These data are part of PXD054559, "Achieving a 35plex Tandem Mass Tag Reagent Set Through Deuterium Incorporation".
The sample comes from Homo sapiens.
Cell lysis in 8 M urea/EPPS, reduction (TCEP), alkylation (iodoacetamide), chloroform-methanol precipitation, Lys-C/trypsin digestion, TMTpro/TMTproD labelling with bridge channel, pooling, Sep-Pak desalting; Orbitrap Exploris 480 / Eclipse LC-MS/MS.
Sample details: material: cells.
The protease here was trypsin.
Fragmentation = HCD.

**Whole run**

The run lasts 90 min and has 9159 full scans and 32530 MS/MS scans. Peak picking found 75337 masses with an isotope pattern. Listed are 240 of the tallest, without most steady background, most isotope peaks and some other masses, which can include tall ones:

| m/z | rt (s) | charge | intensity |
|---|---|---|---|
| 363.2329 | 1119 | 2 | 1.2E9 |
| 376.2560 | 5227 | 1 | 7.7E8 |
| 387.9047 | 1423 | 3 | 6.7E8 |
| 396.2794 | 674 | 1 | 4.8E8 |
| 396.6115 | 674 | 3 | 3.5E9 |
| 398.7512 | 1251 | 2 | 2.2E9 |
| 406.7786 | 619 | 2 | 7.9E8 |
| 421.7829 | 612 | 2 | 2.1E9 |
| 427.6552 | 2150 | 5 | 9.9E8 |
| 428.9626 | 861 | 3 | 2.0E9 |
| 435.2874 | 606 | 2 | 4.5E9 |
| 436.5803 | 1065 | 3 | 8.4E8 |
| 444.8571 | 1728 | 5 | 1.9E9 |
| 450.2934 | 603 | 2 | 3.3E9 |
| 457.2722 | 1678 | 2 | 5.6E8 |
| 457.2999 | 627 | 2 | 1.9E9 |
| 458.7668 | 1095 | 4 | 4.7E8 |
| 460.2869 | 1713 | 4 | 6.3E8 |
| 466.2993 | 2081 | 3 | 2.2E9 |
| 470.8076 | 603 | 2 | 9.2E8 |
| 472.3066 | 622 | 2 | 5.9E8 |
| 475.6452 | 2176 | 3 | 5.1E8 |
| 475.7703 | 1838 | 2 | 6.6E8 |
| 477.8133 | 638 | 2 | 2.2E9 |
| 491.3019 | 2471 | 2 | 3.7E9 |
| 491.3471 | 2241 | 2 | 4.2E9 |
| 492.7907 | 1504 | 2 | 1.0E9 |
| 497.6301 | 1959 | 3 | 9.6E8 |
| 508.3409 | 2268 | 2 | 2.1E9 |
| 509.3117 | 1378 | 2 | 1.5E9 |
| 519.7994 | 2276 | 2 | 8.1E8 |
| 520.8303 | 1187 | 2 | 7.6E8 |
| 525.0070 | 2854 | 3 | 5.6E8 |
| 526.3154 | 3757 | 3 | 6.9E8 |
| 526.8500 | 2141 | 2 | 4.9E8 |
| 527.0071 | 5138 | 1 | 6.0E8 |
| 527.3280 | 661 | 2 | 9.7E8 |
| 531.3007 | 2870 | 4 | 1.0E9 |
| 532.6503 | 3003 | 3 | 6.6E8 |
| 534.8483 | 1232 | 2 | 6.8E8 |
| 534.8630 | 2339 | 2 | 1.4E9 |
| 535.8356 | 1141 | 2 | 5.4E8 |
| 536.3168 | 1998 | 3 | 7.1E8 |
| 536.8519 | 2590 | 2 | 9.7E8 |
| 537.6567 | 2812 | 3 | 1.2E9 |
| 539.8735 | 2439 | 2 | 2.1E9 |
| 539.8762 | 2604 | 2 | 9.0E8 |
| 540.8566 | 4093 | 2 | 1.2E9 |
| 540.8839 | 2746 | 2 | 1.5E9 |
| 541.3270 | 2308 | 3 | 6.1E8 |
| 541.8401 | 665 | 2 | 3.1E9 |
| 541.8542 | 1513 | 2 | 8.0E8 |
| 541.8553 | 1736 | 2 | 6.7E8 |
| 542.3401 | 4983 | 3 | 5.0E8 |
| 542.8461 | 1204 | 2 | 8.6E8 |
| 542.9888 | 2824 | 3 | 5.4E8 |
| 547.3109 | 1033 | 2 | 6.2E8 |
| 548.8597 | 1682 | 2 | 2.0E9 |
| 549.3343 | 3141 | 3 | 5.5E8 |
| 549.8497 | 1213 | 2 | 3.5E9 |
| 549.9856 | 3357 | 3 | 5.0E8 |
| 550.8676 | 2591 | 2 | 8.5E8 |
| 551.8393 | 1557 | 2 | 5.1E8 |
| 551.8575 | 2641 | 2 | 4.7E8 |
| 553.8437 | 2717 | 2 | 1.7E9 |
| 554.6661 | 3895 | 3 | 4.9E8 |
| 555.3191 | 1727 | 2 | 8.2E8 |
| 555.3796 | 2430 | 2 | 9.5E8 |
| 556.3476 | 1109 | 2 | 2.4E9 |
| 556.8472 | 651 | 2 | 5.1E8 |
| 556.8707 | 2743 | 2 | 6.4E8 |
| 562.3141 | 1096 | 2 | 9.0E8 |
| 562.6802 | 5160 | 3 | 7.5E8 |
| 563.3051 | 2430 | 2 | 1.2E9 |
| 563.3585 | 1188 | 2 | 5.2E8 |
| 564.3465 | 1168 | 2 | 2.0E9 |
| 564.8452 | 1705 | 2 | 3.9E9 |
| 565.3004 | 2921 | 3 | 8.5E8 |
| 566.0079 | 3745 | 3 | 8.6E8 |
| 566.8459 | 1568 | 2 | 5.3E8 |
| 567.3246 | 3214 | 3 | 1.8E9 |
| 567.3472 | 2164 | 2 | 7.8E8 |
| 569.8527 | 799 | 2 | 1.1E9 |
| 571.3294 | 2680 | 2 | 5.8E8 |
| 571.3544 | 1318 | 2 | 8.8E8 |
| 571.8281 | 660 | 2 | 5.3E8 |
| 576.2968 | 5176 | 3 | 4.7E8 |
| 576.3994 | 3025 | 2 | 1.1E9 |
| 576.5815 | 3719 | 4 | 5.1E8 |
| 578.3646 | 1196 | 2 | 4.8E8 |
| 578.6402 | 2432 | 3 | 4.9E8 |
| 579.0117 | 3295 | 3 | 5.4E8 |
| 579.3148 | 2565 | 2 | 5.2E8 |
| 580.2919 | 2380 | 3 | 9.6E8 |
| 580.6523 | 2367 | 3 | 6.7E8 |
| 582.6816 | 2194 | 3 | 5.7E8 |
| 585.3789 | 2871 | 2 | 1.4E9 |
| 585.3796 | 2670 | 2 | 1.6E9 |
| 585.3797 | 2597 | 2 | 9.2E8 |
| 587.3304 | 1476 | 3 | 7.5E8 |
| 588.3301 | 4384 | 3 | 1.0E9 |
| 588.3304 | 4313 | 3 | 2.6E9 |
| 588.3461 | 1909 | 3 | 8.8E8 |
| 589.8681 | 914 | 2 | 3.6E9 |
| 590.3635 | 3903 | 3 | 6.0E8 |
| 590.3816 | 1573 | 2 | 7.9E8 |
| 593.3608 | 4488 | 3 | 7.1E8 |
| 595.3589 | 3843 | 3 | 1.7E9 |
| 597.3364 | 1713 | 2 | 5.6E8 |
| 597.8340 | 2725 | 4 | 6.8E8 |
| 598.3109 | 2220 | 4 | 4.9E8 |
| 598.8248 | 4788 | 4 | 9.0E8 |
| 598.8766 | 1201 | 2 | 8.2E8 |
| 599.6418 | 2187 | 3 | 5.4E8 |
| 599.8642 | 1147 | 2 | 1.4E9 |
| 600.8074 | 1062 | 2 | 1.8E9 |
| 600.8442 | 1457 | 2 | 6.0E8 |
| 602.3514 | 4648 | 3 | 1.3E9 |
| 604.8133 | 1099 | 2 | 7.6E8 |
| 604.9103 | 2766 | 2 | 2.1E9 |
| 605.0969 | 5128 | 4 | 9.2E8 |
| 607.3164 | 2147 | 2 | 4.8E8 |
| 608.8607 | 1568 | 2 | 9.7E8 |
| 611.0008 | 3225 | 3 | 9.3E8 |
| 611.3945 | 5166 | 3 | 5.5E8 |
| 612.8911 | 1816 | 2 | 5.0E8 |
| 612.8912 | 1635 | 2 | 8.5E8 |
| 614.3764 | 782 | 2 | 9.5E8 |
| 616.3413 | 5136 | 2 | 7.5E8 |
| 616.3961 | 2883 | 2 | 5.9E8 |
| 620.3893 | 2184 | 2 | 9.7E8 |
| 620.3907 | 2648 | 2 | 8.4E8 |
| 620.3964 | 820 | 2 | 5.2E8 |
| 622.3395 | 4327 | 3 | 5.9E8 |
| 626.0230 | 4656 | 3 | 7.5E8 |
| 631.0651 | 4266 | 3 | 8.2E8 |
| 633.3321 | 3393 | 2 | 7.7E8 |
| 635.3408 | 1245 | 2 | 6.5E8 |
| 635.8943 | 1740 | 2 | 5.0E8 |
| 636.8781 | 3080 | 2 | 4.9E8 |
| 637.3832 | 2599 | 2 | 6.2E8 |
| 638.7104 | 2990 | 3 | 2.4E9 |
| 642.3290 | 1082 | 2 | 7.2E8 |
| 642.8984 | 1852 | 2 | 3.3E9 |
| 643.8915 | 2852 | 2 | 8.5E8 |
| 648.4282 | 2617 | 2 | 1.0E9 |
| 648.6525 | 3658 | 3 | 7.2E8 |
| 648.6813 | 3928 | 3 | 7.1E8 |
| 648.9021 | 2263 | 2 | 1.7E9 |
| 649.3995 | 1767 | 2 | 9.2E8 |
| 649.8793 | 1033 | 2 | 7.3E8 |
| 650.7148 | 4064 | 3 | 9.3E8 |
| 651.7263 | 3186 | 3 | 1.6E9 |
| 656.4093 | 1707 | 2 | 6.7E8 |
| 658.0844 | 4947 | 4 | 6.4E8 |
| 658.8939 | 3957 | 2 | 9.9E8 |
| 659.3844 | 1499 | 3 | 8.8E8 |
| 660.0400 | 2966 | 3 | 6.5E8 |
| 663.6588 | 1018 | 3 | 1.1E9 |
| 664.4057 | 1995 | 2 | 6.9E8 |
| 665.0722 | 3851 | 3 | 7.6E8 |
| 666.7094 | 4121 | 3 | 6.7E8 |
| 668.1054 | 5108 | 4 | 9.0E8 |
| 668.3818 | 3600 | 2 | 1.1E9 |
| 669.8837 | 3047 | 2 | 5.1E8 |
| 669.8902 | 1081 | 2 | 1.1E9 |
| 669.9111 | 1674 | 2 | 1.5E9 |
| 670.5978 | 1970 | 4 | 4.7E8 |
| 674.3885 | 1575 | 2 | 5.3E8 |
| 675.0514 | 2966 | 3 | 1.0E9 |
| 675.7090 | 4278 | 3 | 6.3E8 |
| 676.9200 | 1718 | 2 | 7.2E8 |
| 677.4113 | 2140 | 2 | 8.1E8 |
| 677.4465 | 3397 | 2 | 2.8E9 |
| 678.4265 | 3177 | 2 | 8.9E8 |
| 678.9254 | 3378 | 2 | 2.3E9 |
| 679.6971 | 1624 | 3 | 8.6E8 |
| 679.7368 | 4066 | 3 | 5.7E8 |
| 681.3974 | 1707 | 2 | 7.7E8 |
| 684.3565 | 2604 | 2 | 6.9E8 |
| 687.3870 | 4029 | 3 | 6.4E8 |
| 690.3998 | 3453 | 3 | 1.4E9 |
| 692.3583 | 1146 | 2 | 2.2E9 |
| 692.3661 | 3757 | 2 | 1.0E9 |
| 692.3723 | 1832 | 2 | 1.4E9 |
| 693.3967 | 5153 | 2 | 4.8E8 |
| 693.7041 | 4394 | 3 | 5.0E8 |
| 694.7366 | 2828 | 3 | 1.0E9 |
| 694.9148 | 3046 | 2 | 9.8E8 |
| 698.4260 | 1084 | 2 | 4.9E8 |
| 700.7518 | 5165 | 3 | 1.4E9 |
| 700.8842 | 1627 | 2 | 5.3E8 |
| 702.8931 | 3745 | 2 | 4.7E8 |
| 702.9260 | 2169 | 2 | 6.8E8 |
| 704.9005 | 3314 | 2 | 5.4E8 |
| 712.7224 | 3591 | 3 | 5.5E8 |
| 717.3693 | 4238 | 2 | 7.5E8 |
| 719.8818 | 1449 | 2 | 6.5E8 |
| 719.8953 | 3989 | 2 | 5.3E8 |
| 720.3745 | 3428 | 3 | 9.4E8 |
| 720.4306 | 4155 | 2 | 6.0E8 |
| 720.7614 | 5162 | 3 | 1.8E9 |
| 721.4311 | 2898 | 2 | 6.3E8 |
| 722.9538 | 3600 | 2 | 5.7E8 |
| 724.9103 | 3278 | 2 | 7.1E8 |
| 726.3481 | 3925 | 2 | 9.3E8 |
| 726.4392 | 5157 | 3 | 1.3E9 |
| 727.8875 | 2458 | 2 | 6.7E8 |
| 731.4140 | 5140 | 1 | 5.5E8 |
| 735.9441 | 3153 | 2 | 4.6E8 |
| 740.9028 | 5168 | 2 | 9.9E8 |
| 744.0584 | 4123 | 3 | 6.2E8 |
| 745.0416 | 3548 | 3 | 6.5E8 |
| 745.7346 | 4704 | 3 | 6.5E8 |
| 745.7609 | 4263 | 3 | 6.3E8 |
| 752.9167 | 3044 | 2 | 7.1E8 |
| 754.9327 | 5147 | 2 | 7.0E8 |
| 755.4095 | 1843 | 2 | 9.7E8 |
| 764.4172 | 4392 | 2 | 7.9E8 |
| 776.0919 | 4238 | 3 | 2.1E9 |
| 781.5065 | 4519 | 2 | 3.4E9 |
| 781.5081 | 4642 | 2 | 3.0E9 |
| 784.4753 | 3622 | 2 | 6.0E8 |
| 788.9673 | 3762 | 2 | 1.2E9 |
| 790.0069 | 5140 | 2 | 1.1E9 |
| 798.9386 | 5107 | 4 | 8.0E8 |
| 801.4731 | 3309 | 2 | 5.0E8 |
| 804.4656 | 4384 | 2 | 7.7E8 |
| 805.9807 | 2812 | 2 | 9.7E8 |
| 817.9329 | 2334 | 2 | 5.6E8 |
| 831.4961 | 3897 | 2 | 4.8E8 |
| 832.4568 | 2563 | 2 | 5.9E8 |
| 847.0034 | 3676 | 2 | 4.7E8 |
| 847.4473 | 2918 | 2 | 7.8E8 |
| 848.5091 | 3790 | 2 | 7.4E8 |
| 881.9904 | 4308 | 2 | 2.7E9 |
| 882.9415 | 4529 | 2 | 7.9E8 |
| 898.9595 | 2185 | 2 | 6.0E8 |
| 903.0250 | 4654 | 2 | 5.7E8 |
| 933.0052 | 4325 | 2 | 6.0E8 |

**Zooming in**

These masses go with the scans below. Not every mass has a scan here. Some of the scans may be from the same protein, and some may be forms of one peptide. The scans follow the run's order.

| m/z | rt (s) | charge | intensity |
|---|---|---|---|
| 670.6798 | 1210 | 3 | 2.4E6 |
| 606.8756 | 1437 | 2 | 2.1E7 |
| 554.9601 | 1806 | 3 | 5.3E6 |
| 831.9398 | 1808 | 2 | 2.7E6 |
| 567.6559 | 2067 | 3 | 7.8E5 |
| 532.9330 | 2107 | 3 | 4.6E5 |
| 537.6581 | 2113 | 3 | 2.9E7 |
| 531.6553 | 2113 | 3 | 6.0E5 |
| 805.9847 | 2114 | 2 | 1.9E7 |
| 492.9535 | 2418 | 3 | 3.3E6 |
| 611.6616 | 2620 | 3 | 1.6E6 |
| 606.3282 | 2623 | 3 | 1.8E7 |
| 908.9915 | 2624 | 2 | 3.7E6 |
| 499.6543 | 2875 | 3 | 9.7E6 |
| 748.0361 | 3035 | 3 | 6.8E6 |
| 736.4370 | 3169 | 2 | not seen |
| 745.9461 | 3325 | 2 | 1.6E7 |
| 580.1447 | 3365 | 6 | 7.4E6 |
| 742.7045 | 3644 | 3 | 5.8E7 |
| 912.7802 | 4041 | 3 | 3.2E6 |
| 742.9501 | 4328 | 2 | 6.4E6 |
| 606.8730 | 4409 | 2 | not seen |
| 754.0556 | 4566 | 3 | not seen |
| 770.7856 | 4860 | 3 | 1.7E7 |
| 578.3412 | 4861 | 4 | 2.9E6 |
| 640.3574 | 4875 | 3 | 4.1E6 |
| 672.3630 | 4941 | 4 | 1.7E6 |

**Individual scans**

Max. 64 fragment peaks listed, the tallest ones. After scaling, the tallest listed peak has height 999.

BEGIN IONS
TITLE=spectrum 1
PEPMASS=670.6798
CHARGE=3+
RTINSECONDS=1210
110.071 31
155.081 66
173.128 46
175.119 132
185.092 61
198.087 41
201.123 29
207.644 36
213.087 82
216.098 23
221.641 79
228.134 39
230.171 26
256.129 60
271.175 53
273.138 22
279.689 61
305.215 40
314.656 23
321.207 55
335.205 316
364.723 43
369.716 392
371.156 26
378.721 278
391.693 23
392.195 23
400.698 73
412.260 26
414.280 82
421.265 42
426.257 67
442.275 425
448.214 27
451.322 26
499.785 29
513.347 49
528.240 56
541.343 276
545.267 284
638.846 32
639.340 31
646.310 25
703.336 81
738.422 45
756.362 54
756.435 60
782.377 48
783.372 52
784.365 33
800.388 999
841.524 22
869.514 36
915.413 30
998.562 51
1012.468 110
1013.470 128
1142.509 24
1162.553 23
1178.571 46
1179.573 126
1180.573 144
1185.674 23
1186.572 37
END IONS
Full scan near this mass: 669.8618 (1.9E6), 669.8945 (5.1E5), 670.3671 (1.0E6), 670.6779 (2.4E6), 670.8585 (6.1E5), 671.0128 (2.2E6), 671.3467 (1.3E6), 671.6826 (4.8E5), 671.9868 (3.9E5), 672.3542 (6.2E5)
First choice: [TMTpro]-HVQSLEPDPGTPGSER, probability 99%
Protein: ADP-ribosylhydrolase ARH3 (ADPRS, Q9NX46)
Fragment assignments: 175.119 [y1+ +R] | 448.214 [y4+ +GSE] | 545.267 [y5+ +P] | 273.138 [y5++] | 646.310 [y6+ +T] | 703.336 [y7+ +G] | 800.388 [y8+ +P] | 400.698 [y8++] | 915.413 [y9+ +D] | 1012.468 [y10+ +P] | 442.275 [b1+ +[TMTpro]-H] | 221.641 [b1++] | 541.343 [b2+ +V] | 271.175 [b2++] | 335.205 [b3++ +Q] | 756.435 [b4+ +S] | 378.721 [b4++] | 869.514 [b5+ +L] | 998.562 [b6+ +E] | 499.785 [b6++] | 216.098 [y4-NH3++] | 528.240 [y5-NH3+] | 314.656 [y6-H2O++] | 782.377 [y8-H2O+] | 783.372 [y8-NH3+] | 391.693 [y8-H2O++] | 738.422 [b4-H2O+] | 369.716 [b4-H2O++] | 426.257 [b5-H2O++] | 414.280 [a1+] | 513.347 [a2+] | 841.524 [a5+] | 155.081 [internal PG] | 173.128 [internal SL-CO] | 185.092 [internal PD-CO] | 201.123 [internal SL] | 213.087 [internal PD] | 228.134 [internal VQ] | 256.129 [internal PGT] | 371.156 [internal DPGT] | 110.071 [imm(H)] | 305.215 [cleaved tag] | 1013.470 [y10+ 13C]

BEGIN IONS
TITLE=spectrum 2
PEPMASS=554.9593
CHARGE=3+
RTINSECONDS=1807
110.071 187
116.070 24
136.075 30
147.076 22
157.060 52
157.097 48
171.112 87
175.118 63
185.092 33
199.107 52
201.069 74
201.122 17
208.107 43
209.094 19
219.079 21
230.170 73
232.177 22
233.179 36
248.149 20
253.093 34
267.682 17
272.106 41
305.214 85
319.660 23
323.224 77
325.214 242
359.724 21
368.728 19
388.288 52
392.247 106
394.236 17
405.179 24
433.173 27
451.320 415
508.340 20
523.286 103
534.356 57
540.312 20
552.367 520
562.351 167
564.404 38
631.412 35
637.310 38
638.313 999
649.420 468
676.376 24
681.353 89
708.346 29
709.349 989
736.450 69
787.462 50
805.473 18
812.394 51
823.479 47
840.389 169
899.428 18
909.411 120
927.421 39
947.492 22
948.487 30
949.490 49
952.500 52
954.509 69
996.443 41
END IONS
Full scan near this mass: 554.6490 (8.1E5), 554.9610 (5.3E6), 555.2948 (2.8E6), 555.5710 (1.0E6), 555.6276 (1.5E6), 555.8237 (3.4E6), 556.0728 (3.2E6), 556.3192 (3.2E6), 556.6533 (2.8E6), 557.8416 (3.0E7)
First choice: [TMTpro]-SMDAMSSPTK[TMTpro], probability 99%
Protein: Microtubule-actin cross-linking factor 1, isoforms 1/2/3/4/5 (MACF1, Q9UPN3)
Fragment assignments: 451.320 [y1+ +K[TMTpro]] | 552.367 [y2+ +T] | 649.420 [y3+ +P] | 325.214 [y3++] | 736.450 [y4+ +S] | 368.728 [y4++] | 823.479 [y5+ +S] | 392.247 [b1+ +[TMTpro]-S] | 523.286 [b2+ +M] | 638.313 [b3+ +D] | 709.349 [b4+ +A] | 840.389 [b5+ +M] | 927.421 [b6+ +S] | 534.356 [y2-H2O+] | 267.682 [y2-H2O++] | 631.412 [y3-H2O+] | 359.724 [y4-H2O++] | 805.473 [y5-H2O+] | 909.411 [b6-H2O+] | 996.443 [b7-H2O+] | 681.353 [a4+] | 812.394 [a5+] | 899.428 [a6+] | 157.097 [internal SP-CO] | 171.112 [internal PT-CO] | 185.092 [internal SP] | 199.107 [internal PT] | 201.069 [internal MS-H2O] | 219.079 [internal MS] | 305.214 [cleaved tag]

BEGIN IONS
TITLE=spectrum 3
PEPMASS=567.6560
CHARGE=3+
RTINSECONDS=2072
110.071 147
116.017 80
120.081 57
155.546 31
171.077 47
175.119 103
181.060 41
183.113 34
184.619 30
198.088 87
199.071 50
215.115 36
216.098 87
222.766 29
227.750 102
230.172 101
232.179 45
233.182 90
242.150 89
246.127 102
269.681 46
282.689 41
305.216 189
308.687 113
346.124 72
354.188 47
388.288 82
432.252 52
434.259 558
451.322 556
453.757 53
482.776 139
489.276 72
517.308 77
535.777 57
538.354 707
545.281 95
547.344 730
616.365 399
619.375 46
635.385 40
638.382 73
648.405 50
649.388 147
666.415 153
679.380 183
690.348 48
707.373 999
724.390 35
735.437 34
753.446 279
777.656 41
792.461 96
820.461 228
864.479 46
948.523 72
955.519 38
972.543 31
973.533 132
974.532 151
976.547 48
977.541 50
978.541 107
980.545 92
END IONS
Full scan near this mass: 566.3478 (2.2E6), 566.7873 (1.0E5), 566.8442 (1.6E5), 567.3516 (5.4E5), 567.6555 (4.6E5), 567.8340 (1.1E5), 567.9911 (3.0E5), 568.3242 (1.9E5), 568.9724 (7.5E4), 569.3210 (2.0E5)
First choice: [TMTpro]-EIC[Carbamidomethyl]LQSQSK[TMTpro], probability 99%
Protein: Anillin (ANLN, Q9NQW6)
Fragment assignments: 451.322 [y1+ +K[TMTpro]] | 538.354 [y2+ +S] | 269.681 [y2++] | 666.415 [y3+ +Q] | 753.446 [y4+ +S] | 434.259 [b1+ +[TMTpro]-E] | 547.344 [b2+ +I] | 707.373 [b3+ +C[Carbamidomethyl]] | 820.461 [b4+ +L] | 948.523 [b5+ +Q] | 648.405 [y3-H2O+] | 649.388 [y3-NH3+] | 735.437 [y4-H2O+] | 864.479 [y5-NH3+] | 432.252 [y5-H2O++] | 679.380 [a3+] | 792.461 [a4+] | 198.088 [internal QS-H2O] | 216.098 [internal QS] | 242.150 [internal LQ] | 305.216 [cleaved tag]

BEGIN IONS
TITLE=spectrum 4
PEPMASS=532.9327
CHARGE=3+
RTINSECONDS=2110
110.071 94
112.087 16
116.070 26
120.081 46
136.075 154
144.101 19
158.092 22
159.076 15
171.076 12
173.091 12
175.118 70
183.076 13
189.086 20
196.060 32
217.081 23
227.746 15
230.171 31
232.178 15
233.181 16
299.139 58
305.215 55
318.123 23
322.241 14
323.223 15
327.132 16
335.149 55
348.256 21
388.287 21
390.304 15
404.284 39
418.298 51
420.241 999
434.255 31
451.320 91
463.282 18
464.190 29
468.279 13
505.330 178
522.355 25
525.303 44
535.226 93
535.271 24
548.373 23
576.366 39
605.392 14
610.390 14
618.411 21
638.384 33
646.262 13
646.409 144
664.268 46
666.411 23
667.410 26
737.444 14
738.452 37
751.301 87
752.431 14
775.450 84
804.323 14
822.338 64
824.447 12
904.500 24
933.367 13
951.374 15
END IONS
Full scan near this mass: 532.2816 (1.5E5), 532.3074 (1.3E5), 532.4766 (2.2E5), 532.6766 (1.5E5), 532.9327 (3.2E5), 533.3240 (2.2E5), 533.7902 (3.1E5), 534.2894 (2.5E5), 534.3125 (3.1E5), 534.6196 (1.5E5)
First choice: [TMTpro]-LDIEASEAEC[Carbamidomethyl]R, probability 99%
Protein: Microtubule-actin cross-linking factor 1, isoforms 1/2/3/4/5 (MACF1, Q9UPN3)
Fragment assignments: 175.118 [y1+ +R] | 335.149 [y2+ +C[Carbamidomethyl]] | 464.190 [y3+ +E] | 535.226 [y4+ +A] | 664.268 [y5+ +E] | 751.301 [y6+ +S] | 822.338 [y7+ +A] | 951.374 [y8+ +E] | 418.298 [b1+ +[TMTpro]-L] | 646.409 [b3+ +DI] | 775.450 [b4+ +E] | 158.092 [y1-NH3+] | 318.123 [y2-NH3+] | 646.262 [y5-H2O+] | 804.323 [y7-H2O+] | 933.367 [y8-H2O+] | 390.304 [a1+] | 505.330 [a2+] | 618.411 [a3+] | 112.087 [imm(R-NH3)] | 305.215 [cleaved tag]

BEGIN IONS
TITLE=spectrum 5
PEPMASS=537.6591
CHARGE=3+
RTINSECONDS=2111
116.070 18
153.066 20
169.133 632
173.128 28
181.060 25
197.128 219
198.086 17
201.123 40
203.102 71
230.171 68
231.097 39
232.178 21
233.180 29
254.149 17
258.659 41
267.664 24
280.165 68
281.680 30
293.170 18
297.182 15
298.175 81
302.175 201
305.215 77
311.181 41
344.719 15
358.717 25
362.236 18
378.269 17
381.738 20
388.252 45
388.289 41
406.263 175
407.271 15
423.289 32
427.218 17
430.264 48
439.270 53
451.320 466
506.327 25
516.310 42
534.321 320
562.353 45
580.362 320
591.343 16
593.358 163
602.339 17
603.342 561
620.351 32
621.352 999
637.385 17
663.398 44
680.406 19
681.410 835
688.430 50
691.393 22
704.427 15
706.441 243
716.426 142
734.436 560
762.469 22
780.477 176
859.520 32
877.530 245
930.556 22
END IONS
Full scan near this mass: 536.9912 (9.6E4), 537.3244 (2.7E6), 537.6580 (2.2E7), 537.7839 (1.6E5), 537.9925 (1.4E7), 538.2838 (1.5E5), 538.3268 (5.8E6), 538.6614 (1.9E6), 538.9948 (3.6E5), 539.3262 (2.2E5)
First choice: [TMTpro]-TQSLPVTEK[TMTpro], probability 99%
Protein: Anillin (ANLN, Q9NQW6)
Fragment assignments: 451.320 [y1+ +K[TMTpro]] | 580.362 [y2+ +E] | 681.410 [y3+ +T] | 780.477 [y4+ +V] | 877.530 [y5+ +P] | 439.270 [y5++] | 406.263 [b1+ +[TMTpro]-T] | 534.321 [b2+ +Q] | 621.352 [b3+ +S] | 734.436 [b4+ +L] | 930.556 [b6+ +PV] | 562.353 [y2-H2O+] | 281.680 [y2-H2O++] | 663.398 [y3-H2O+] | 762.469 [y4-H2O+] | 381.738 [y4-H2O++] | 859.520 [y5-H2O+] | 430.264 [y5-H2O++] | 516.310 [b2-H2O+] | 603.342 [b3-H2O+] | 716.426 [b4-H2O+] | 378.269 [a1+] | 506.327 [a2+] | 593.358 [a3+] | 706.441 [a4+] | 169.133 [internal PV-CO] | 173.128 [internal SL-CO] | 197.128 [internal PV] | 201.123 [internal SL] | 203.102 [internal TE-CO] | 231.097 [internal TE] | 280.165 [internal SLP-H2O] | 298.175 [internal SLP] | 427.218 [internal PVTE] | 305.215 [cleaved tag]

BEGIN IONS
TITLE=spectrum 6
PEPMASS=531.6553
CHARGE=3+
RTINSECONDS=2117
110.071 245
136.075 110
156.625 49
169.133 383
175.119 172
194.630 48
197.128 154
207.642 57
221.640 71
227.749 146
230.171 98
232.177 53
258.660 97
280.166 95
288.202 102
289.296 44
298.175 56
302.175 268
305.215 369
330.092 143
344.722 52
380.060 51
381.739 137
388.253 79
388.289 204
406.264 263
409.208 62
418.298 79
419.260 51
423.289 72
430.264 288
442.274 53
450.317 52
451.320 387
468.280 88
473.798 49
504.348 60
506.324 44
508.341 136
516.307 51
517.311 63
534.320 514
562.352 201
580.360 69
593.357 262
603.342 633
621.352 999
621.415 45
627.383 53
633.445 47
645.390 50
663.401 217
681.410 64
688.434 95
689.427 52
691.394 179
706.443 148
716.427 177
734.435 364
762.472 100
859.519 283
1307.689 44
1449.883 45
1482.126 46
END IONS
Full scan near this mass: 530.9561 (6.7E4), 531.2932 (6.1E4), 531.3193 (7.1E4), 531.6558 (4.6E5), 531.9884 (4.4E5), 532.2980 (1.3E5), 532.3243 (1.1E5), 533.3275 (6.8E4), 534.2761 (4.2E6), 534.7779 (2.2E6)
First choice: not identified

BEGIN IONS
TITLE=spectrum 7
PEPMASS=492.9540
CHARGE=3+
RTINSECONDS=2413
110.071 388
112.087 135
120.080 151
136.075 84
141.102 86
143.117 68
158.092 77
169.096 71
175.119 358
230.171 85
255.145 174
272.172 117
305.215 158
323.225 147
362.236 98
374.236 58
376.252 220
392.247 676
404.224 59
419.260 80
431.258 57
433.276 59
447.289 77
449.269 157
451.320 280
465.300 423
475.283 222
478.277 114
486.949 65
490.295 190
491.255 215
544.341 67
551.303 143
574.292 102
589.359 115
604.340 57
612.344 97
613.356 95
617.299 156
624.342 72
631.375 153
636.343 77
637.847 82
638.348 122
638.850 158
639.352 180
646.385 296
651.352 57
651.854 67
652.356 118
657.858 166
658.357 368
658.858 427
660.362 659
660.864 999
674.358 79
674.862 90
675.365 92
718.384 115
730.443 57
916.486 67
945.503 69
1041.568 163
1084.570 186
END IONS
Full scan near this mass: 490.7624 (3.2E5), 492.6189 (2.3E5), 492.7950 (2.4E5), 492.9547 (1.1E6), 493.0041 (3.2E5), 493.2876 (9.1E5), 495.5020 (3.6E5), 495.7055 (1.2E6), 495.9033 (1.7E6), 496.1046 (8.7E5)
First choice: [TMTpro]-AGGVGLNLSAASR, probability 99%
Protein: Helicase-like transcription factor (HLTF, Q14527)
Fragment assignments: 175.119 [y1+ +R] | 404.224 [y4+ +AAS] | 491.255 [y5+ +S] | 604.340 [y6+ +L] | 718.384 [y7+ +N] | 551.303 [y12++] | 376.252 [b1+ +[TMTpro]-A] | 433.276 [b2+ +G] | 490.295 [b3+ +G] | 589.359 [b4+ +V] | 646.385 [b5+ +G] | 158.092 [y1-NH3+] | 1084.570 [y12-NH3+] | 486.949 [prec-H2O+++] | 112.087 [imm(R-NH3)] | 305.215 [cleaved tag]

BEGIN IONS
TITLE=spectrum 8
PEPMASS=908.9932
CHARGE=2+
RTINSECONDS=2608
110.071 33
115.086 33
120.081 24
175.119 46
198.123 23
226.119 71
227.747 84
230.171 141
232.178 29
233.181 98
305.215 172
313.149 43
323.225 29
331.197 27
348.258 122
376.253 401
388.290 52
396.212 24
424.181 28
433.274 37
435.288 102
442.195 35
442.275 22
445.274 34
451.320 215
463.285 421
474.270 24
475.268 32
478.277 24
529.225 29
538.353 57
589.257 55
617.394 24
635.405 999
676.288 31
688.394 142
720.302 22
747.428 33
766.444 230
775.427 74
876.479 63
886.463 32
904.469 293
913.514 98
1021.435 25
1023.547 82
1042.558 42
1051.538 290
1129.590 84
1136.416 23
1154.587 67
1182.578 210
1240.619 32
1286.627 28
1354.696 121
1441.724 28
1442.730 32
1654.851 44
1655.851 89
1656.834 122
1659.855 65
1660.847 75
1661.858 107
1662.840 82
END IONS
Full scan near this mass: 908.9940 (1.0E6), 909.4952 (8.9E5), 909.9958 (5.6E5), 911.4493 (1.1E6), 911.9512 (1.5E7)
First choice: [TMTpro]-ASPQSEFMPSK[TMTpro], probability 99%
Protein: Anillin (ANLN, Q9NQW6)
Fragment assignments: 451.320 [y1+ +K[TMTpro]] | 538.353 [y2+ +S] | 635.405 [y3+ +P] | 766.444 [y4+ +M] | 913.514 [y5+ +F] | 1042.558 [y6+ +E] | 1129.590 [y7+ +S] | 1354.696 [y9+ +PQ] | 1441.724 [y10+ +S] | 376.253 [b1+ +[TMTpro]-A] | 463.285 [b2+ +S] | 688.394 [b4+ +PQ] | 775.427 [b5+ +S] | 904.469 [b6+ +E] | 1051.538 [b7+ +F] | 1182.578 [b8+ +M] | 617.394 [y3-H2O+] | 1240.619 [y8-NH3+] | 445.274 [b2-H2O+] | 886.463 [b6-H2O+] | 348.258 [a1+] | 435.288 [a2+] | 747.428 [a5+] | 876.479 [a6+] | 1023.547 [a7+] | 1154.587 [a8+] | 198.123 [internal PQ-CO] | 226.119 [internal PQ] | 313.149 [internal SPQ] | 442.195 [internal PQSE] | 589.257 [internal PQSEF] | 720.302 [internal PQSEFM] | 120.081 [imm(F)] | 305.215 [cleaved tag] | 1442.730 [y10+ 13C]

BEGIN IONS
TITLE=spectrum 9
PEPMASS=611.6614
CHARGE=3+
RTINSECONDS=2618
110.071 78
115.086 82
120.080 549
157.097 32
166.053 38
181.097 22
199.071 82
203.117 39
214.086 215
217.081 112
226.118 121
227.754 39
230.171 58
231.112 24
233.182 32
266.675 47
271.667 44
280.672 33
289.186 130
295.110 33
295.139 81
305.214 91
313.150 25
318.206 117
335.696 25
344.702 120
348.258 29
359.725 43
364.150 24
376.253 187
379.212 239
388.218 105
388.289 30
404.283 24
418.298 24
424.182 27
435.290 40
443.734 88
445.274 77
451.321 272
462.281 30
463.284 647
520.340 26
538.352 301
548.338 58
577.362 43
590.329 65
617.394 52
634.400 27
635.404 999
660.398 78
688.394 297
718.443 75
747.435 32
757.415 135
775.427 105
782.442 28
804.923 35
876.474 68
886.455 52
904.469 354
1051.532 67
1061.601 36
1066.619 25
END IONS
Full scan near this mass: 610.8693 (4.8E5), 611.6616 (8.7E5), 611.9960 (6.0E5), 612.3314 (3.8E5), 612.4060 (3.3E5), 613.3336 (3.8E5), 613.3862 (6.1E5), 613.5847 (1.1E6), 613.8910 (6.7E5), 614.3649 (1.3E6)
Compared with scan 8, this peptide measures about 15.99 Da heavier. The peaks in common include that scan's b2+, b4+, b5+, b6+, b7+, y1+, y2+ and y3+. Moved by the same mass: scan 8's y4+ to 782.442.
First choice: [TMTpro]-ASPQSEFM[Oxidation]PSK[TMTpro], probability 99%
Protein: Anillin (ANLN, Q9NQW6)
Fragment assignments: 451.321 [y1+ +K[TMTpro]] | 538.352 [y2+ +S] | 635.404 [y3+ +P] | 318.206 [y3++] | 782.442 [y4+ +M[Oxidation]] | 376.253 [b1+ +[TMTpro]-A] | 463.284 [b2+ +S] | 688.394 [b4+ +PQ] | 775.427 [b5+ +S] | 904.469 [b6+ +E] | 1051.532 [b7+ +F] | 520.340 [y2-H2O+] | 617.394 [y3-H2O+] | 718.443 [y4-CH4SO+] | 445.274 [b2-H2O+] | 757.415 [b5-H2O+] | 886.455 [b6-H2O+] | 348.258 [a1+] | 435.290 [a2+] | 660.398 [a4+] | 747.435 [a5+] | 876.474 [a6+] | 590.329 [prec-CH4SO+++] | 199.071 [internal SE-H2O] | 217.081 [internal SE] | 226.118 [internal PQ] | 295.110 [internal FM[Oxidation]] | 295.139 [internal SPQ-H2O] | 313.150 [internal SPQ] | 364.150 [internal SEF] | 120.080 [imm(F)] | 305.214 [cleaved tag]

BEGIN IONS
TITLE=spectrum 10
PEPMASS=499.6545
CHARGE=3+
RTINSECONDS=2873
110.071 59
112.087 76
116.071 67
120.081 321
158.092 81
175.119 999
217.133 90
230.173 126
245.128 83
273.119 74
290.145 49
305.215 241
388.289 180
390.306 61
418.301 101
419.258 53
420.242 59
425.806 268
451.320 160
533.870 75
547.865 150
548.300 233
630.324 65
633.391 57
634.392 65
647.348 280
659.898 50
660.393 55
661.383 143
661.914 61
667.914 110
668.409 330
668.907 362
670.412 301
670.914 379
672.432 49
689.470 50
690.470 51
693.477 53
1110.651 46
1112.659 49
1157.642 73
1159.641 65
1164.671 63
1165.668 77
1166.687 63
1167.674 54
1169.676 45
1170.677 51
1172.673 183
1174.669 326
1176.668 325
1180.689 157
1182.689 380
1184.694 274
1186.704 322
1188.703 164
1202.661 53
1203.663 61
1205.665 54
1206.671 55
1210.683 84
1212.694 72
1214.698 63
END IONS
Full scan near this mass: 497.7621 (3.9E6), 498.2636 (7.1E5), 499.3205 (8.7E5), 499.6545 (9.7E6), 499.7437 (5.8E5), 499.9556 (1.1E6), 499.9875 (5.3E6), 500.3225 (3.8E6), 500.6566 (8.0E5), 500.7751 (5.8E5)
First choice: [TMTpro]-LK[TMTpro]PFIDR, probability 75%
Protein: Helicase-like transcription factor (HLTF, Q14527), if the peptide is right
Fragment assignments: 175.119 [y1+ +R] | 290.145 [y2+ +D] | 647.348 [y5+ +PFI] | 418.301 [b1+ +[TMTpro]-L] | 425.806 [b2++ +K[TMTpro]] | 547.865 [b4++ +PF] | 661.914 [b6++ +ID] | 158.092 [y1-NH3+] | 273.119 [y2-NH3+] | 630.324 [y5-NH3+] | 390.306 [a1+] | 112.087 [imm(R-NH3)] | 120.081 [imm(F)] | 305.215 [cleaved tag]

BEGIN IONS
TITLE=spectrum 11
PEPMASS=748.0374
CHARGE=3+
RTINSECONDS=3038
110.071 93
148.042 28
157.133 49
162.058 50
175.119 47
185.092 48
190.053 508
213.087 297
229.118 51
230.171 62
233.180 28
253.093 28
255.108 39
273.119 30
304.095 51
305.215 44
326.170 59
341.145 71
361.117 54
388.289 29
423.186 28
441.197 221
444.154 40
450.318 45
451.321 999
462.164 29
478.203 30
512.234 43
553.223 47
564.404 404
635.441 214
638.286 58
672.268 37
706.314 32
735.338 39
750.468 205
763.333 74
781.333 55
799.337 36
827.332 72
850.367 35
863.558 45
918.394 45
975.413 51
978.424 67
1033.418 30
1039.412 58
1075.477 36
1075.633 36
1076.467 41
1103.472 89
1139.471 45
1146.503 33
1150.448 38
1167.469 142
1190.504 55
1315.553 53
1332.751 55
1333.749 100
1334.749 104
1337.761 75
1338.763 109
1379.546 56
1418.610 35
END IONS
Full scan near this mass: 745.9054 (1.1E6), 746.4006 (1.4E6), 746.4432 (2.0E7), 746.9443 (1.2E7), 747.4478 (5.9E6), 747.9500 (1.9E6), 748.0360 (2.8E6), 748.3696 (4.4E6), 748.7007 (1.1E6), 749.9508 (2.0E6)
First choice: [Acetyl]-M[Oxidation]NGTLDHPDQPDLDAIK[TMTpro], probability 99%
Protein: CUGBP Elav-like family member 1 (CELF1, Q92879)
Fragment assignments: 451.321 [y1+ +K[TMTpro]] | 564.404 [y2+ +I] | 635.441 [y3+ +A] | 750.468 [y4+ +D] | 863.558 [y5+ +L] | 1075.633 [y7+ +PD] | 190.053 [b1+ +[Acetyl]-M[Oxidation]] | 304.095 [b2+ +N] | 361.117 [b3+ +G] | 462.164 [b4+ +T] | 827.332 [b7+ +LDH] | 1039.412 [b9+ +PD] | 1167.469 [b10+ +Q] | 1379.546 [b12+ +PD] | 444.154 [b4-H2O+] | 672.268 [b6-H2O+] | 763.333 [b7-CH4SO+] | 975.413 [b9-CH4SO+] | 1103.472 [b10-CH4SO+] | 1150.448 [b10-NH3+] | 1315.553 [b12-CH4SO+] | 162.058 [a1+] | 799.337 [a7+] | 1139.471 [a10+] | 185.092 [internal PD-CO] | 213.087 [internal PD] | 229.118 [internal LD] | 253.093 [internal DH] | 255.108 [internal NGT-H2O] | 273.119 [internal NGT] | 326.170 [internal PDL] | 341.145 [internal PDQ] | 441.197 [internal PDLD] | 478.203 [internal HPDQ] | 512.234 [internal PDLDA] | 553.223 [internal PDQPD] | 110.071 [imm(H)] | 305.215 [cleaved tag]

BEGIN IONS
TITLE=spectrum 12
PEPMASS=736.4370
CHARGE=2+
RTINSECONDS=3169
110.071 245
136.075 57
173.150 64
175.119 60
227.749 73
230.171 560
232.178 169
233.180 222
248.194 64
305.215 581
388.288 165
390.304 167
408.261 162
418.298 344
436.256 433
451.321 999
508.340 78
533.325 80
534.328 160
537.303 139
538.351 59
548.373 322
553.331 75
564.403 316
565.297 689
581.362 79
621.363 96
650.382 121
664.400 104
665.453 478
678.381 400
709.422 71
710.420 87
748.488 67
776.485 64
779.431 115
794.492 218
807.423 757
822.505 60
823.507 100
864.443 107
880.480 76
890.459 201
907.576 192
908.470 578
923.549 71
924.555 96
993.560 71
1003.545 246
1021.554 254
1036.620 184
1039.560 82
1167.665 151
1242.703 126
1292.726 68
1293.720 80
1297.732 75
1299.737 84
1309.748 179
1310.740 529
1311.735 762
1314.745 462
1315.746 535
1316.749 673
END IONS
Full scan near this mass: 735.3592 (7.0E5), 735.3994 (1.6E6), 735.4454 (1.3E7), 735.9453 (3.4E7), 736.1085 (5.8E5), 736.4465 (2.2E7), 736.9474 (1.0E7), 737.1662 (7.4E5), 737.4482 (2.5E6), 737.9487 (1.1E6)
First choice: [TMTpro]-MELETIK[TMTpro], probability 99%
Protein: Nuclear distribution protein nudE homolog 1 (NDE1, Q9NXR1)
Fragment assignments: 451.321 [y1+ +K[TMTpro]] | 564.403 [y2+ +I] | 665.453 [y3+ +T] | 794.492 [y4+ +E] | 907.576 [y5+ +L] | 1036.620 [y6+ +E] | 436.256 [b1+ +[TMTpro]-M] | 565.297 [b2+ +E] | 678.381 [b3+ +L] | 807.423 [b4+ +E] | 908.470 [b5+ +T] | 1021.554 [b6+ +I] | 776.485 [y4-H2O+] | 890.459 [b5-H2O+] | 1003.545 [b6-H2O+] | 408.261 [a1+] | 537.303 [a2+] | 650.382 [a3+] | 779.431 [a4+] | 880.480 [a5+] | 993.560 [a6+] | 305.215 [cleaved tag]

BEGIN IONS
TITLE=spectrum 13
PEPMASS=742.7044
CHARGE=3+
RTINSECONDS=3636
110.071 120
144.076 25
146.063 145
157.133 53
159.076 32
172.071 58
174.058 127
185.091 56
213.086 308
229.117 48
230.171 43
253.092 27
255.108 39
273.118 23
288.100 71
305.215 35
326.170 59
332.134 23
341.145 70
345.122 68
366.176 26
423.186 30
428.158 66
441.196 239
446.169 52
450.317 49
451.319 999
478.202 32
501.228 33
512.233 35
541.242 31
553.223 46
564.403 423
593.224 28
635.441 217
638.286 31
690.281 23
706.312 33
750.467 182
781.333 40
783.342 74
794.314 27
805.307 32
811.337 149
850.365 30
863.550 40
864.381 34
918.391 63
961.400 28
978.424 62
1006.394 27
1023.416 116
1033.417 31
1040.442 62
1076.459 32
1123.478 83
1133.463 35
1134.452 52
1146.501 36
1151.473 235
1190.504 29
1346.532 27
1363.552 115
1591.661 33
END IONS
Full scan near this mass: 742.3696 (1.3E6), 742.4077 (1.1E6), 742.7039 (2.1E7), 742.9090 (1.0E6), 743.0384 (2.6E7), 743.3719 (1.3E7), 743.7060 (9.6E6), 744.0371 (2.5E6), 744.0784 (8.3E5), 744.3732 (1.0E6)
Against scan 11, this peptide measures about 16.00 Da lighter. The peaks in common include that scan's y1+, y2+, y3+, y4+ and y5+. Moved by the same mass: that scan's b1+ to 174.058, b2+ to 288.100, b3+ to 345.122, b4+ to 446.169, b7+ to 811.337.
First choice: [Acetyl]-MNGTLDHPDQPDLDAIK[TMTpro], probability 99%
Protein: CUGBP Elav-like family member 1 (CELF1, Q92879)
Fragment assignments: 451.319 [y1+ +K[TMTpro]] | 564.403 [y2+ +I] | 635.441 [y3+ +A] | 750.467 [y4+ +D] | 863.550 [y5+ +L] | 174.058 [b1+ +[Acetyl]-M] | 288.100 [b2+ +N] | 345.122 [b3+ +G] | 446.169 [b4+ +T] | 811.337 [b7+ +LDH] | 1023.416 [b9+ +PD] | 1151.473 [b10+ +Q] | 1363.552 [b12+ +PD] | 1591.661 [b14+ +LD] | 428.158 [b4-H2O+] | 541.242 [b5-H2O+] | 794.314 [b7-NH3+] | 1006.394 [b9-NH3+] | 1133.463 [b10-H2O+] | 1134.452 [b10-NH3+] | 1346.532 [b12-NH3+] | 146.063 [a1+] | 783.342 [a7+] | 1123.478 [a10+] | 144.076 [internal NG-CO] | 159.076 [internal GT] | 172.071 [internal NG] | 185.091 [internal PD-CO] | 213.086 [internal PD] | 229.117 [internal LD] | 253.092 [internal DH] | 255.108 [internal NGT-H2O] | 273.118 [internal NGT] | 326.170 [internal PDL] | 341.145 [internal PDQ] | 366.176 [internal LDH] | 441.196 [internal PDLD] | 478.202 [internal HPDQ] | 512.233 [internal PDLDA] | 553.223 [internal PDQPD] | 110.071 [imm(H)] | 305.215 [cleaved tag]

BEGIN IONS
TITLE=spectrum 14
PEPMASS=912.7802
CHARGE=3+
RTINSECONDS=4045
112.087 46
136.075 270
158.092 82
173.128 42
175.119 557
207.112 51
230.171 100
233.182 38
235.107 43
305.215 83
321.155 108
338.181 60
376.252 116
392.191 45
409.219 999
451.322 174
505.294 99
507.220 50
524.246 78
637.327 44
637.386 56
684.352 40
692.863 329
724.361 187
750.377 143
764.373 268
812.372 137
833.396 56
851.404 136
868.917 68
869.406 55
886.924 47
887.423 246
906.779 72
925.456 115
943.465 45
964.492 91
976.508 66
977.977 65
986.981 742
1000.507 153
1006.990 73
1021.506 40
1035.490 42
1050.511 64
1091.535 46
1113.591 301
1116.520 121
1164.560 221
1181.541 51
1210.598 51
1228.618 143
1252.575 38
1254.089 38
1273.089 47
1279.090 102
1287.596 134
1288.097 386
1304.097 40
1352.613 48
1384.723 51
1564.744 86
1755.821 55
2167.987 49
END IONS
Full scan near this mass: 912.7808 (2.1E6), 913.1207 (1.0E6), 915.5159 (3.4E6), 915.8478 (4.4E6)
First choice: [TMTpro]-AESGDSLGSEDRDLLYSIDAYR, probability 99%
Protein: Anillin (ANLN, Q9NQW6)
Fragment assignments: 175.119 [y1+ +R] | 338.181 [y2+ +Y] | 409.219 [y3+ +A] | 524.246 [y4+ +D] | 637.327 [y5+ +I] | 724.361 [y6+ +S] | 887.423 [y7+ +Y] | 1000.507 [y8+ +L] | 1113.591 [y9+ +L] | 1228.618 [y10+ +D] | 1384.723 [y11+ +R] | 692.863 [y11++] | 750.377 [y12++ +D] | 886.924 [y15++ +GSE] | 943.465 [y16++ +L] | 986.981 [y17++ +S] | 1116.520 [y20++ +SGD] | 376.252 [b1+ +[TMTpro]-A] | 505.294 [b2+ +E] | 764.373 [b5+ +SGD] | 851.404 [b6+ +S] | 964.492 [b7+ +L] | 1021.506 [b8+ +G] | 1352.613 [b11+ +SED] | 812.372 [b13++ +RD] | 868.917 [b14++ +L] | 925.456 [b15++ +L] | 1006.990 [b16++ +Y] | 1050.511 [b17++ +S] | 1164.560 [b19++ +ID] | 158.092 [y1-NH3+] | 321.155 [y2-NH3+] | 392.191 [y3-NH3+] | 507.220 [y4-NH3+] | 869.406 [y7-H2O+] | 1210.598 [y10-H2O+] | 684.352 [y11-NH3++] | 1755.821 [y15-NH3+] | 977.977 [y17-H2O++] | 1035.490 [y18-H2O++] | 833.396 [b6-H2O+] | 1273.089 [b21-NH3++] | 906.779 [prec-H2O+++] | 207.112 [internal AY-CO] | 235.107 [internal AY] | 112.087 [imm(R-NH3)] | 136.075 [imm(Y)] | 305.215 [cleaved tag]

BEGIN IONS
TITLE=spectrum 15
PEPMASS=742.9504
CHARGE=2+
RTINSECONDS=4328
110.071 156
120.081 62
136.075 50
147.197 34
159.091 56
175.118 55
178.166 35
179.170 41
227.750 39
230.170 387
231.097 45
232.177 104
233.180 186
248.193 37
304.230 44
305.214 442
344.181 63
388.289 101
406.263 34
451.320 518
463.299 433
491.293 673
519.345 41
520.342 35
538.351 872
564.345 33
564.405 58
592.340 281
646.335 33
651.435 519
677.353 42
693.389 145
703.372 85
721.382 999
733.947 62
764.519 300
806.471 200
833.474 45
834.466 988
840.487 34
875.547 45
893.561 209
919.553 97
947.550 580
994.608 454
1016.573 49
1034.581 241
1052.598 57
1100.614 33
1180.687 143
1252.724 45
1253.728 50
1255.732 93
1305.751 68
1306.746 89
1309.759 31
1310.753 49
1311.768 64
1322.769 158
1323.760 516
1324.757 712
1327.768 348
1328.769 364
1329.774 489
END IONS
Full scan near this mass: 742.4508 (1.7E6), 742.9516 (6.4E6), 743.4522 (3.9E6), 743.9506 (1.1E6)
First choice: [TMTpro]-WTELLSK[TMTpro], probability 99%
Protein: Microtubule-actin cross-linking factor 1, isoforms 1/2/3/4/5 (MACF1, Q9UPN3)
Fragment assignments: 451.320 [y1+ +K[TMTpro]] | 538.351 [y2+ +S] | 651.435 [y3+ +L] | 764.519 [y4+ +L] | 893.561 [y5+ +E] | 994.608 [y6+ +T] | 491.293 [b1+ +[TMTpro]-W] | 592.340 [b2+ +T] | 721.382 [b3+ +E] | 834.466 [b4+ +L] | 947.550 [b5+ +L] | 1034.581 [b6+ +S] | 520.342 [y2-H2O+] | 875.547 [y5-H2O+] | 703.372 [b3-H2O+] | 1016.573 [b6-H2O+] | 463.299 [a1+] | 564.345 [a2+] | 693.389 [a3+] | 806.471 [a4+] | 919.553 [a5+] | 733.947 [prec-H2O++] | 231.097 [internal TE] | 344.181 [internal TEL] | 159.091 [imm(W)] | 305.214 [cleaved tag]

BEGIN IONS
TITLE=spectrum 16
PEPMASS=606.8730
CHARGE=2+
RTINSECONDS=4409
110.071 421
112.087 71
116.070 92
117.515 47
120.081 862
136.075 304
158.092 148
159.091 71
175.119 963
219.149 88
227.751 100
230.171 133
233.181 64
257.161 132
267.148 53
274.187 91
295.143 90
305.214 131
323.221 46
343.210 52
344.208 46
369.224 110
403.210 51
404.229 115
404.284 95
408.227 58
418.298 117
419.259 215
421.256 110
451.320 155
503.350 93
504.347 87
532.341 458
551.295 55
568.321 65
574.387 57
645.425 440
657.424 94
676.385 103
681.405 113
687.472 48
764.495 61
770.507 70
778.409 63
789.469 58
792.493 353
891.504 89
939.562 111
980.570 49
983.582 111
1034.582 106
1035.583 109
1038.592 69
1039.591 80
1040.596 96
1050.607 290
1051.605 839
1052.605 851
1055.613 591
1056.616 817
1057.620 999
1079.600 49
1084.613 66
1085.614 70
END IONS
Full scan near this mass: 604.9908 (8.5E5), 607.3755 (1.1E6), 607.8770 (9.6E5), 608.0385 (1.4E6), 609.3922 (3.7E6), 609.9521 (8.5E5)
First choice: no confident match

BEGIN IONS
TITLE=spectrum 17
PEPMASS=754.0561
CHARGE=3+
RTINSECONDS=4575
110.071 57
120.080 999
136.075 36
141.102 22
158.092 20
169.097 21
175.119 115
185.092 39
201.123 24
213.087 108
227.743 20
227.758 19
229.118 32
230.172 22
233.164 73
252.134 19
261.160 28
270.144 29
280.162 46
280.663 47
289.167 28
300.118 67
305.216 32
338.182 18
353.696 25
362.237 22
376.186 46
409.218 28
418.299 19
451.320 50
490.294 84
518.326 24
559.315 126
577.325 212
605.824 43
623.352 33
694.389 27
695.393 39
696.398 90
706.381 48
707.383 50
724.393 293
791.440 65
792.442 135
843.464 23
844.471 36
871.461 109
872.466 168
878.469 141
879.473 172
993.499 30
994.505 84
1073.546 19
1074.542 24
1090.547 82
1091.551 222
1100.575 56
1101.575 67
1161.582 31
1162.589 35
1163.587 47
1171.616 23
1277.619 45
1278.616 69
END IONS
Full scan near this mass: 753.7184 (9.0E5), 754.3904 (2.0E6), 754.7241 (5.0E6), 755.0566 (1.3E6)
First choice: [TMTpro]-GQSFFIDAPDSPATLAYR, probability 99%
Protein: Cytosolic Fe-S cluster assembly factor NUBP1 (NUBP1, P53384)
Fragment assignments: 175.119 [y1+ +R] | 338.182 [y2+ +Y] | 409.218 [y3+ +A] | 623.352 [y5+ +TL] | 694.389 [y6+ +A] | 791.440 [y7+ +P] | 878.469 [y8+ +S] | 993.499 [y9+ +D] | 1090.547 [y10+ +P] | 1161.582 [y11+ +A] | 362.237 [b1+ +[TMTpro]-G] | 490.294 [b2+ +Q] | 577.325 [b3+ +S] | 724.393 [b4+ +F] | 871.461 [b5+ +F] | 158.092 [y1-NH3+] | 559.315 [b3-H2O+] | 706.381 [b4-H2O+] | 696.398 [a4+] | 843.464 [a5+] | 141.102 [internal AP-CO] | 169.097 [internal AP] | 185.092 [internal SP] | 201.123 [internal ID-CO] | 213.087 [internal PD] | 229.118 [internal ID] | 233.164 [internal FI-CO] | 252.134 [internal PAT-H2O] | 261.160 [internal FI] | 270.144 [internal PAT] | 300.118 [internal PDS] | 376.186 [internal FID] | 120.080 [imm(F)] | 136.075 [imm(Y)] | 305.216 [cleaved tag] | 1162.589 [y11+ 13C] | 1163.587 [y11+ 13C2]

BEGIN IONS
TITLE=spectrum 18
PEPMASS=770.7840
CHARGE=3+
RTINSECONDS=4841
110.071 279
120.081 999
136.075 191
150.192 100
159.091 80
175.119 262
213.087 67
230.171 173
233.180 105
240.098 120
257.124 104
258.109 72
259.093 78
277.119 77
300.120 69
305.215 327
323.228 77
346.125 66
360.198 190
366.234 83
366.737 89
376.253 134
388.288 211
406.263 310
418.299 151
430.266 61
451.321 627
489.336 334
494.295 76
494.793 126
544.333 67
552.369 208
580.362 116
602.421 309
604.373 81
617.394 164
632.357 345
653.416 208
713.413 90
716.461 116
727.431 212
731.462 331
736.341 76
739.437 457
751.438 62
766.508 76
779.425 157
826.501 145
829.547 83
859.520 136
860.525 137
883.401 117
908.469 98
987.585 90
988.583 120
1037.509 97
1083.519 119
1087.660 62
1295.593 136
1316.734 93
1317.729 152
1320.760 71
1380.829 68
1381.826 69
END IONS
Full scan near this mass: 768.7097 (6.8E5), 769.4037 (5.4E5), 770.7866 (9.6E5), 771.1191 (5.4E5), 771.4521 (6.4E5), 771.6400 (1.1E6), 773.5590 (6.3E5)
First choice: [TMTpro]-AILEQQVLSEELTTK[TMTpro], probability 99%
Protein: Microtubule-actin cross-linking factor 1, isoforms 1/2/3/4/5 (MACF1, Q9UPN3)
Fragment assignments: 451.321 [y1+ +K[TMTpro]] | 552.369 [y2+ +T] | 653.416 [y3+ +T] | 766.508 [y4+ +L] | 376.253 [b1+ +[TMTpro]-A] | 489.336 [b2+ +I] | 602.421 [b3+ +L] | 731.462 [b4+ +E] | 859.520 [b5+ +Q] | 987.585 [b6+ +Q] | 346.125 [internal SEE] | 305.215 [cleaved tag] | 860.525 [b5+ 13C]
Probably mixed in: [TMTpro]-TPEFEEFNGK[TMTpro]PDSLFFNDGQR (4+, m/z 771.39): 175.119 [y1+] | 360.198 [y3+] | 632.357 [b3+] | 736.341 [y6+] | 779.425 [b4+] | 908.469 [b5+] | 1037.509 [b6+] | 1083.519 [y9+]

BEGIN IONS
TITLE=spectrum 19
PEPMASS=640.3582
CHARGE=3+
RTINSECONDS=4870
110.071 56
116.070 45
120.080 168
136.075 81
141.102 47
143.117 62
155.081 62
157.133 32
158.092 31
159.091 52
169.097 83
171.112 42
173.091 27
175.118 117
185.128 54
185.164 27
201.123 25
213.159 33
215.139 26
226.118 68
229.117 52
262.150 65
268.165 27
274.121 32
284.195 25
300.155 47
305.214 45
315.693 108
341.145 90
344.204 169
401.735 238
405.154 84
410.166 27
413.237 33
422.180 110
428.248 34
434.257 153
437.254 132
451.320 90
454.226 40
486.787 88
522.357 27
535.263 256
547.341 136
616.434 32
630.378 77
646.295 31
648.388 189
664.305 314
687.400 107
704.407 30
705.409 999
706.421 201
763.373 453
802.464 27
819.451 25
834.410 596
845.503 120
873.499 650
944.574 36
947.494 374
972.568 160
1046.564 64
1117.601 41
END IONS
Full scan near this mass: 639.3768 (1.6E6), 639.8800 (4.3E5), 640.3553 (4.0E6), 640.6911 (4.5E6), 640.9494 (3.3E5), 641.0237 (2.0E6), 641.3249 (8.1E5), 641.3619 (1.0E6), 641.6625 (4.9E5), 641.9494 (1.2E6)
First choice: [TMTpro]-ELTGPAVLAVELC[Carbamidomethyl]SR, probability 99%
Protein: DNA polymerase delta catalytic subunit (POLD1, P28340)
Fragment assignments: 175.118 [y1+ +R] | 262.150 [y2+ +S] | 422.180 [y3+ +C[Carbamidomethyl]] | 535.263 [y4+ +L] | 664.305 [y5+ +E] | 763.373 [y6+ +V] | 834.410 [y7+ +A] | 947.494 [y8+ +L] | 1046.564 [y9+ +V] | 1117.601 [y10+ +A] | 434.257 [b1+ +[TMTpro]-E] | 547.341 [b2+ +L] | 648.388 [b3+ +T] | 705.409 [b4+ +G] | 802.464 [b5+ +P] | 873.499 [b6+ +A] | 972.568 [b7+ +V] | 158.092 [y1-NH3+] | 405.154 [y3-NH3+] | 646.295 [y5-H2O+] | 630.378 [b3-H2O+] | 687.400 [b4-H2O+] | 845.503 [a6+] | 944.574 [a7+] | 141.102 [internal PA-CO] | 143.117 [internal AV-CO] | 155.081 [internal GP] | 157.133 [internal LA-CO] | 169.097 [internal PA] | 171.112 [internal AV] | 185.128 [internal LA] | 185.164 [internal VL-CO] | 201.123 [internal VE-CO] | 213.159 [internal VL] | 215.139 [internal LT] | 226.118 [internal GPA] | 229.117 [internal VE] | 268.165 [internal PAV] | 274.121 [internal LC[Carbamidomethyl]] | 284.195 [internal AVL] | 300.155 [internal AVE] | 413.237 [internal LAVE] | 305.214 [cleaved tag]

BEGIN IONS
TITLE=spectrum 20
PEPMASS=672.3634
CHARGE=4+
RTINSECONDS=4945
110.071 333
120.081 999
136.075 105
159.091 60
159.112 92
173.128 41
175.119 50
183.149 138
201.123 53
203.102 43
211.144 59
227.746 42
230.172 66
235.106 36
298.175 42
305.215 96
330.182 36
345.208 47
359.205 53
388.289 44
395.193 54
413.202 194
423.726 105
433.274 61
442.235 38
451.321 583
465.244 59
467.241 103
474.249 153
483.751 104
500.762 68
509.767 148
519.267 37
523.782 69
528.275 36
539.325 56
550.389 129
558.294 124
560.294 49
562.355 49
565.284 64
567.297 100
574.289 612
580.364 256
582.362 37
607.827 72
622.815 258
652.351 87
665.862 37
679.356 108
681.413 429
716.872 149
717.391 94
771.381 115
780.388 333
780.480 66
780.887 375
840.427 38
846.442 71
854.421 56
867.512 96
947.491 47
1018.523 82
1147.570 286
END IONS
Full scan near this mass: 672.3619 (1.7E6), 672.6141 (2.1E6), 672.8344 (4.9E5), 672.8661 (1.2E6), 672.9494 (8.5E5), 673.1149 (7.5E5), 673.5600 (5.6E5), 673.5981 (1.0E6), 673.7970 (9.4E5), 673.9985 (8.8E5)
First choice: [TMTpro]-QFHETAEPISDFLSVTEK[TMTpro], probability 99%
Protein: Microtubule-actin cross-linking factor 1, isoforms 1/2/3/4/5 (MACF1, Q9UPN3)
Fragment assignments: 451.321 [y1+ +K[TMTpro]] | 580.364 [y2+ +E] | 681.413 [y3+ +T] | 780.480 [y4+ +V] | 867.512 [y5+ +S] | 433.274 [b1+ +[TMTpro]-Q] | 359.205 [b3++ +FH] | 846.442 [b4+ +E] | 423.726 [b4++] | 947.491 [b5+ +T] | 474.249 [b5++] | 1018.523 [b6+ +A] | 509.767 [b6++] | 1147.570 [b7+ +E] | 574.289 [b7++] | 622.815 [b8++ +P] | 679.356 [b9++ +I] | 780.388 [b11++ +SD] | 562.355 [y2-H2O+] | 465.244 [b5-H2O++] | 500.762 [b6-H2O++] | 565.284 [b7-H2O++] | 771.381 [b11-H2O++] | 173.128 [internal IS-CO] | 183.149 [internal PI-CO] | 201.123 [internal IS] | 211.144 [internal PI] | 298.175 [internal PIS] | 413.202 [internal PISD] | 110.071 [imm(H)] | 120.081 [imm(F)] | 305.215 [cleaved tag] | 780.887 [b11++ 13C]

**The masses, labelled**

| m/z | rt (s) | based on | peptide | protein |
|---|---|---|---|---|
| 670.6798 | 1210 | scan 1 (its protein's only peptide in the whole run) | [TMTpro]-HVQSLEPDPGTPGSER | ADPRS (rests on one peptide) |
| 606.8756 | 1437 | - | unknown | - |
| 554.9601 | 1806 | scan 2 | [TMTpro]-SMDAMSSPTK[TMTpro] | MACF1 |
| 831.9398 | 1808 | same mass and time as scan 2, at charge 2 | [TMTpro]-SMDAMSSPTK[TMTpro] | MACF1 |
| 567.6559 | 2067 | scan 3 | [TMTpro]-EIC[Carbamidomethyl]LQSQSK[TMTpro] | ANLN |
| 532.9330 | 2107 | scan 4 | [TMTpro]-LDIEASEAEC[Carbamidomethyl]R | MACF1 |
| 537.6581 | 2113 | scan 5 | [TMTpro]-TQSLPVTEK[TMTpro] | ANLN |
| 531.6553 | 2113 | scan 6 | unknown | - |
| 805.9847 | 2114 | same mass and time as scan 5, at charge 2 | [TMTpro]-TQSLPVTEK[TMTpro] | ANLN |
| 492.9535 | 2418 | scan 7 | [TMTpro]-AGGVGLNLSAASR | HLTF |
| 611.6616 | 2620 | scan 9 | [TMTpro]-ASPQSEFM[Oxidation]PSK[TMTpro] | ANLN |
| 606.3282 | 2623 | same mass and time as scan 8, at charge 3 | [TMTpro]-ASPQSEFMPSK[TMTpro] | ANLN |
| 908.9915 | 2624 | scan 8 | [TMTpro]-ASPQSEFMPSK[TMTpro] | ANLN |
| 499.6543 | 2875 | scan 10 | [TMTpro]-LK[TMTpro]PFIDR (uncertain) | HLTF, if the peptide is right |
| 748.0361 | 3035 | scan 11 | [Acetyl]-M[Oxidation]NGTLDHPDQPDLDAIK[TMTpro] | CELF1 |
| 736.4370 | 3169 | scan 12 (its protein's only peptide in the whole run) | [TMTpro]-MELETIK[TMTpro] | NDE1 (rests on one peptide) |
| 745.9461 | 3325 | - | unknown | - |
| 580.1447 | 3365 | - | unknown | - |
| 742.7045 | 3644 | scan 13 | [Acetyl]-MNGTLDHPDQPDLDAIK[TMTpro] | CELF1 |
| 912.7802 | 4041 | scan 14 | [TMTpro]-AESGDSLGSEDRDLLYSIDAYR | ANLN |
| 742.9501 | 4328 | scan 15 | [TMTpro]-WTELLSK[TMTpro] | MACF1 |
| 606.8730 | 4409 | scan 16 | unknown | - |
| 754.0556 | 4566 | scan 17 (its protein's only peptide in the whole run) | [TMTpro]-GQSFFIDAPDSPATLAYR | NUBP1 (rests on one peptide) |
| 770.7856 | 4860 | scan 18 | [TMTpro]-AILEQQVLSEELTTK[TMTpro] | MACF1 |
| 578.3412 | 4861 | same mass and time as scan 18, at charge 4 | [TMTpro]-AILEQQVLSEELTTK[TMTpro] | MACF1 |
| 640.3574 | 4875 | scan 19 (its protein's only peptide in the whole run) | [TMTpro]-ELTGPAVLAVELC[Carbamidomethyl]SR | POLD1 (rests on one peptide) |
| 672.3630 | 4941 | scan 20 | [TMTpro]-QFHETAEPISDFLSVTEK[TMTpro] | MACF1 |

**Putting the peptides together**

- Scans 2, 4, 15, 18 and 20: 5 peptides of Microtubule-actin cross-linking factor 1, isoforms 1/2/3/4/5 (MACF1, Q9UPN3). These scans cover residues 1463-1477, 4490-4499, 5179-5189, 5434-5440 and 5457-5474 of its 7388 residues.
- Scans 3, 5, 8, 9 and 14: 4 peptides of Anillin (ANLN, Q9NQW6). These scans cover residues 351-359, 483-491, 656-677 and 791-801 of its 1124 residues.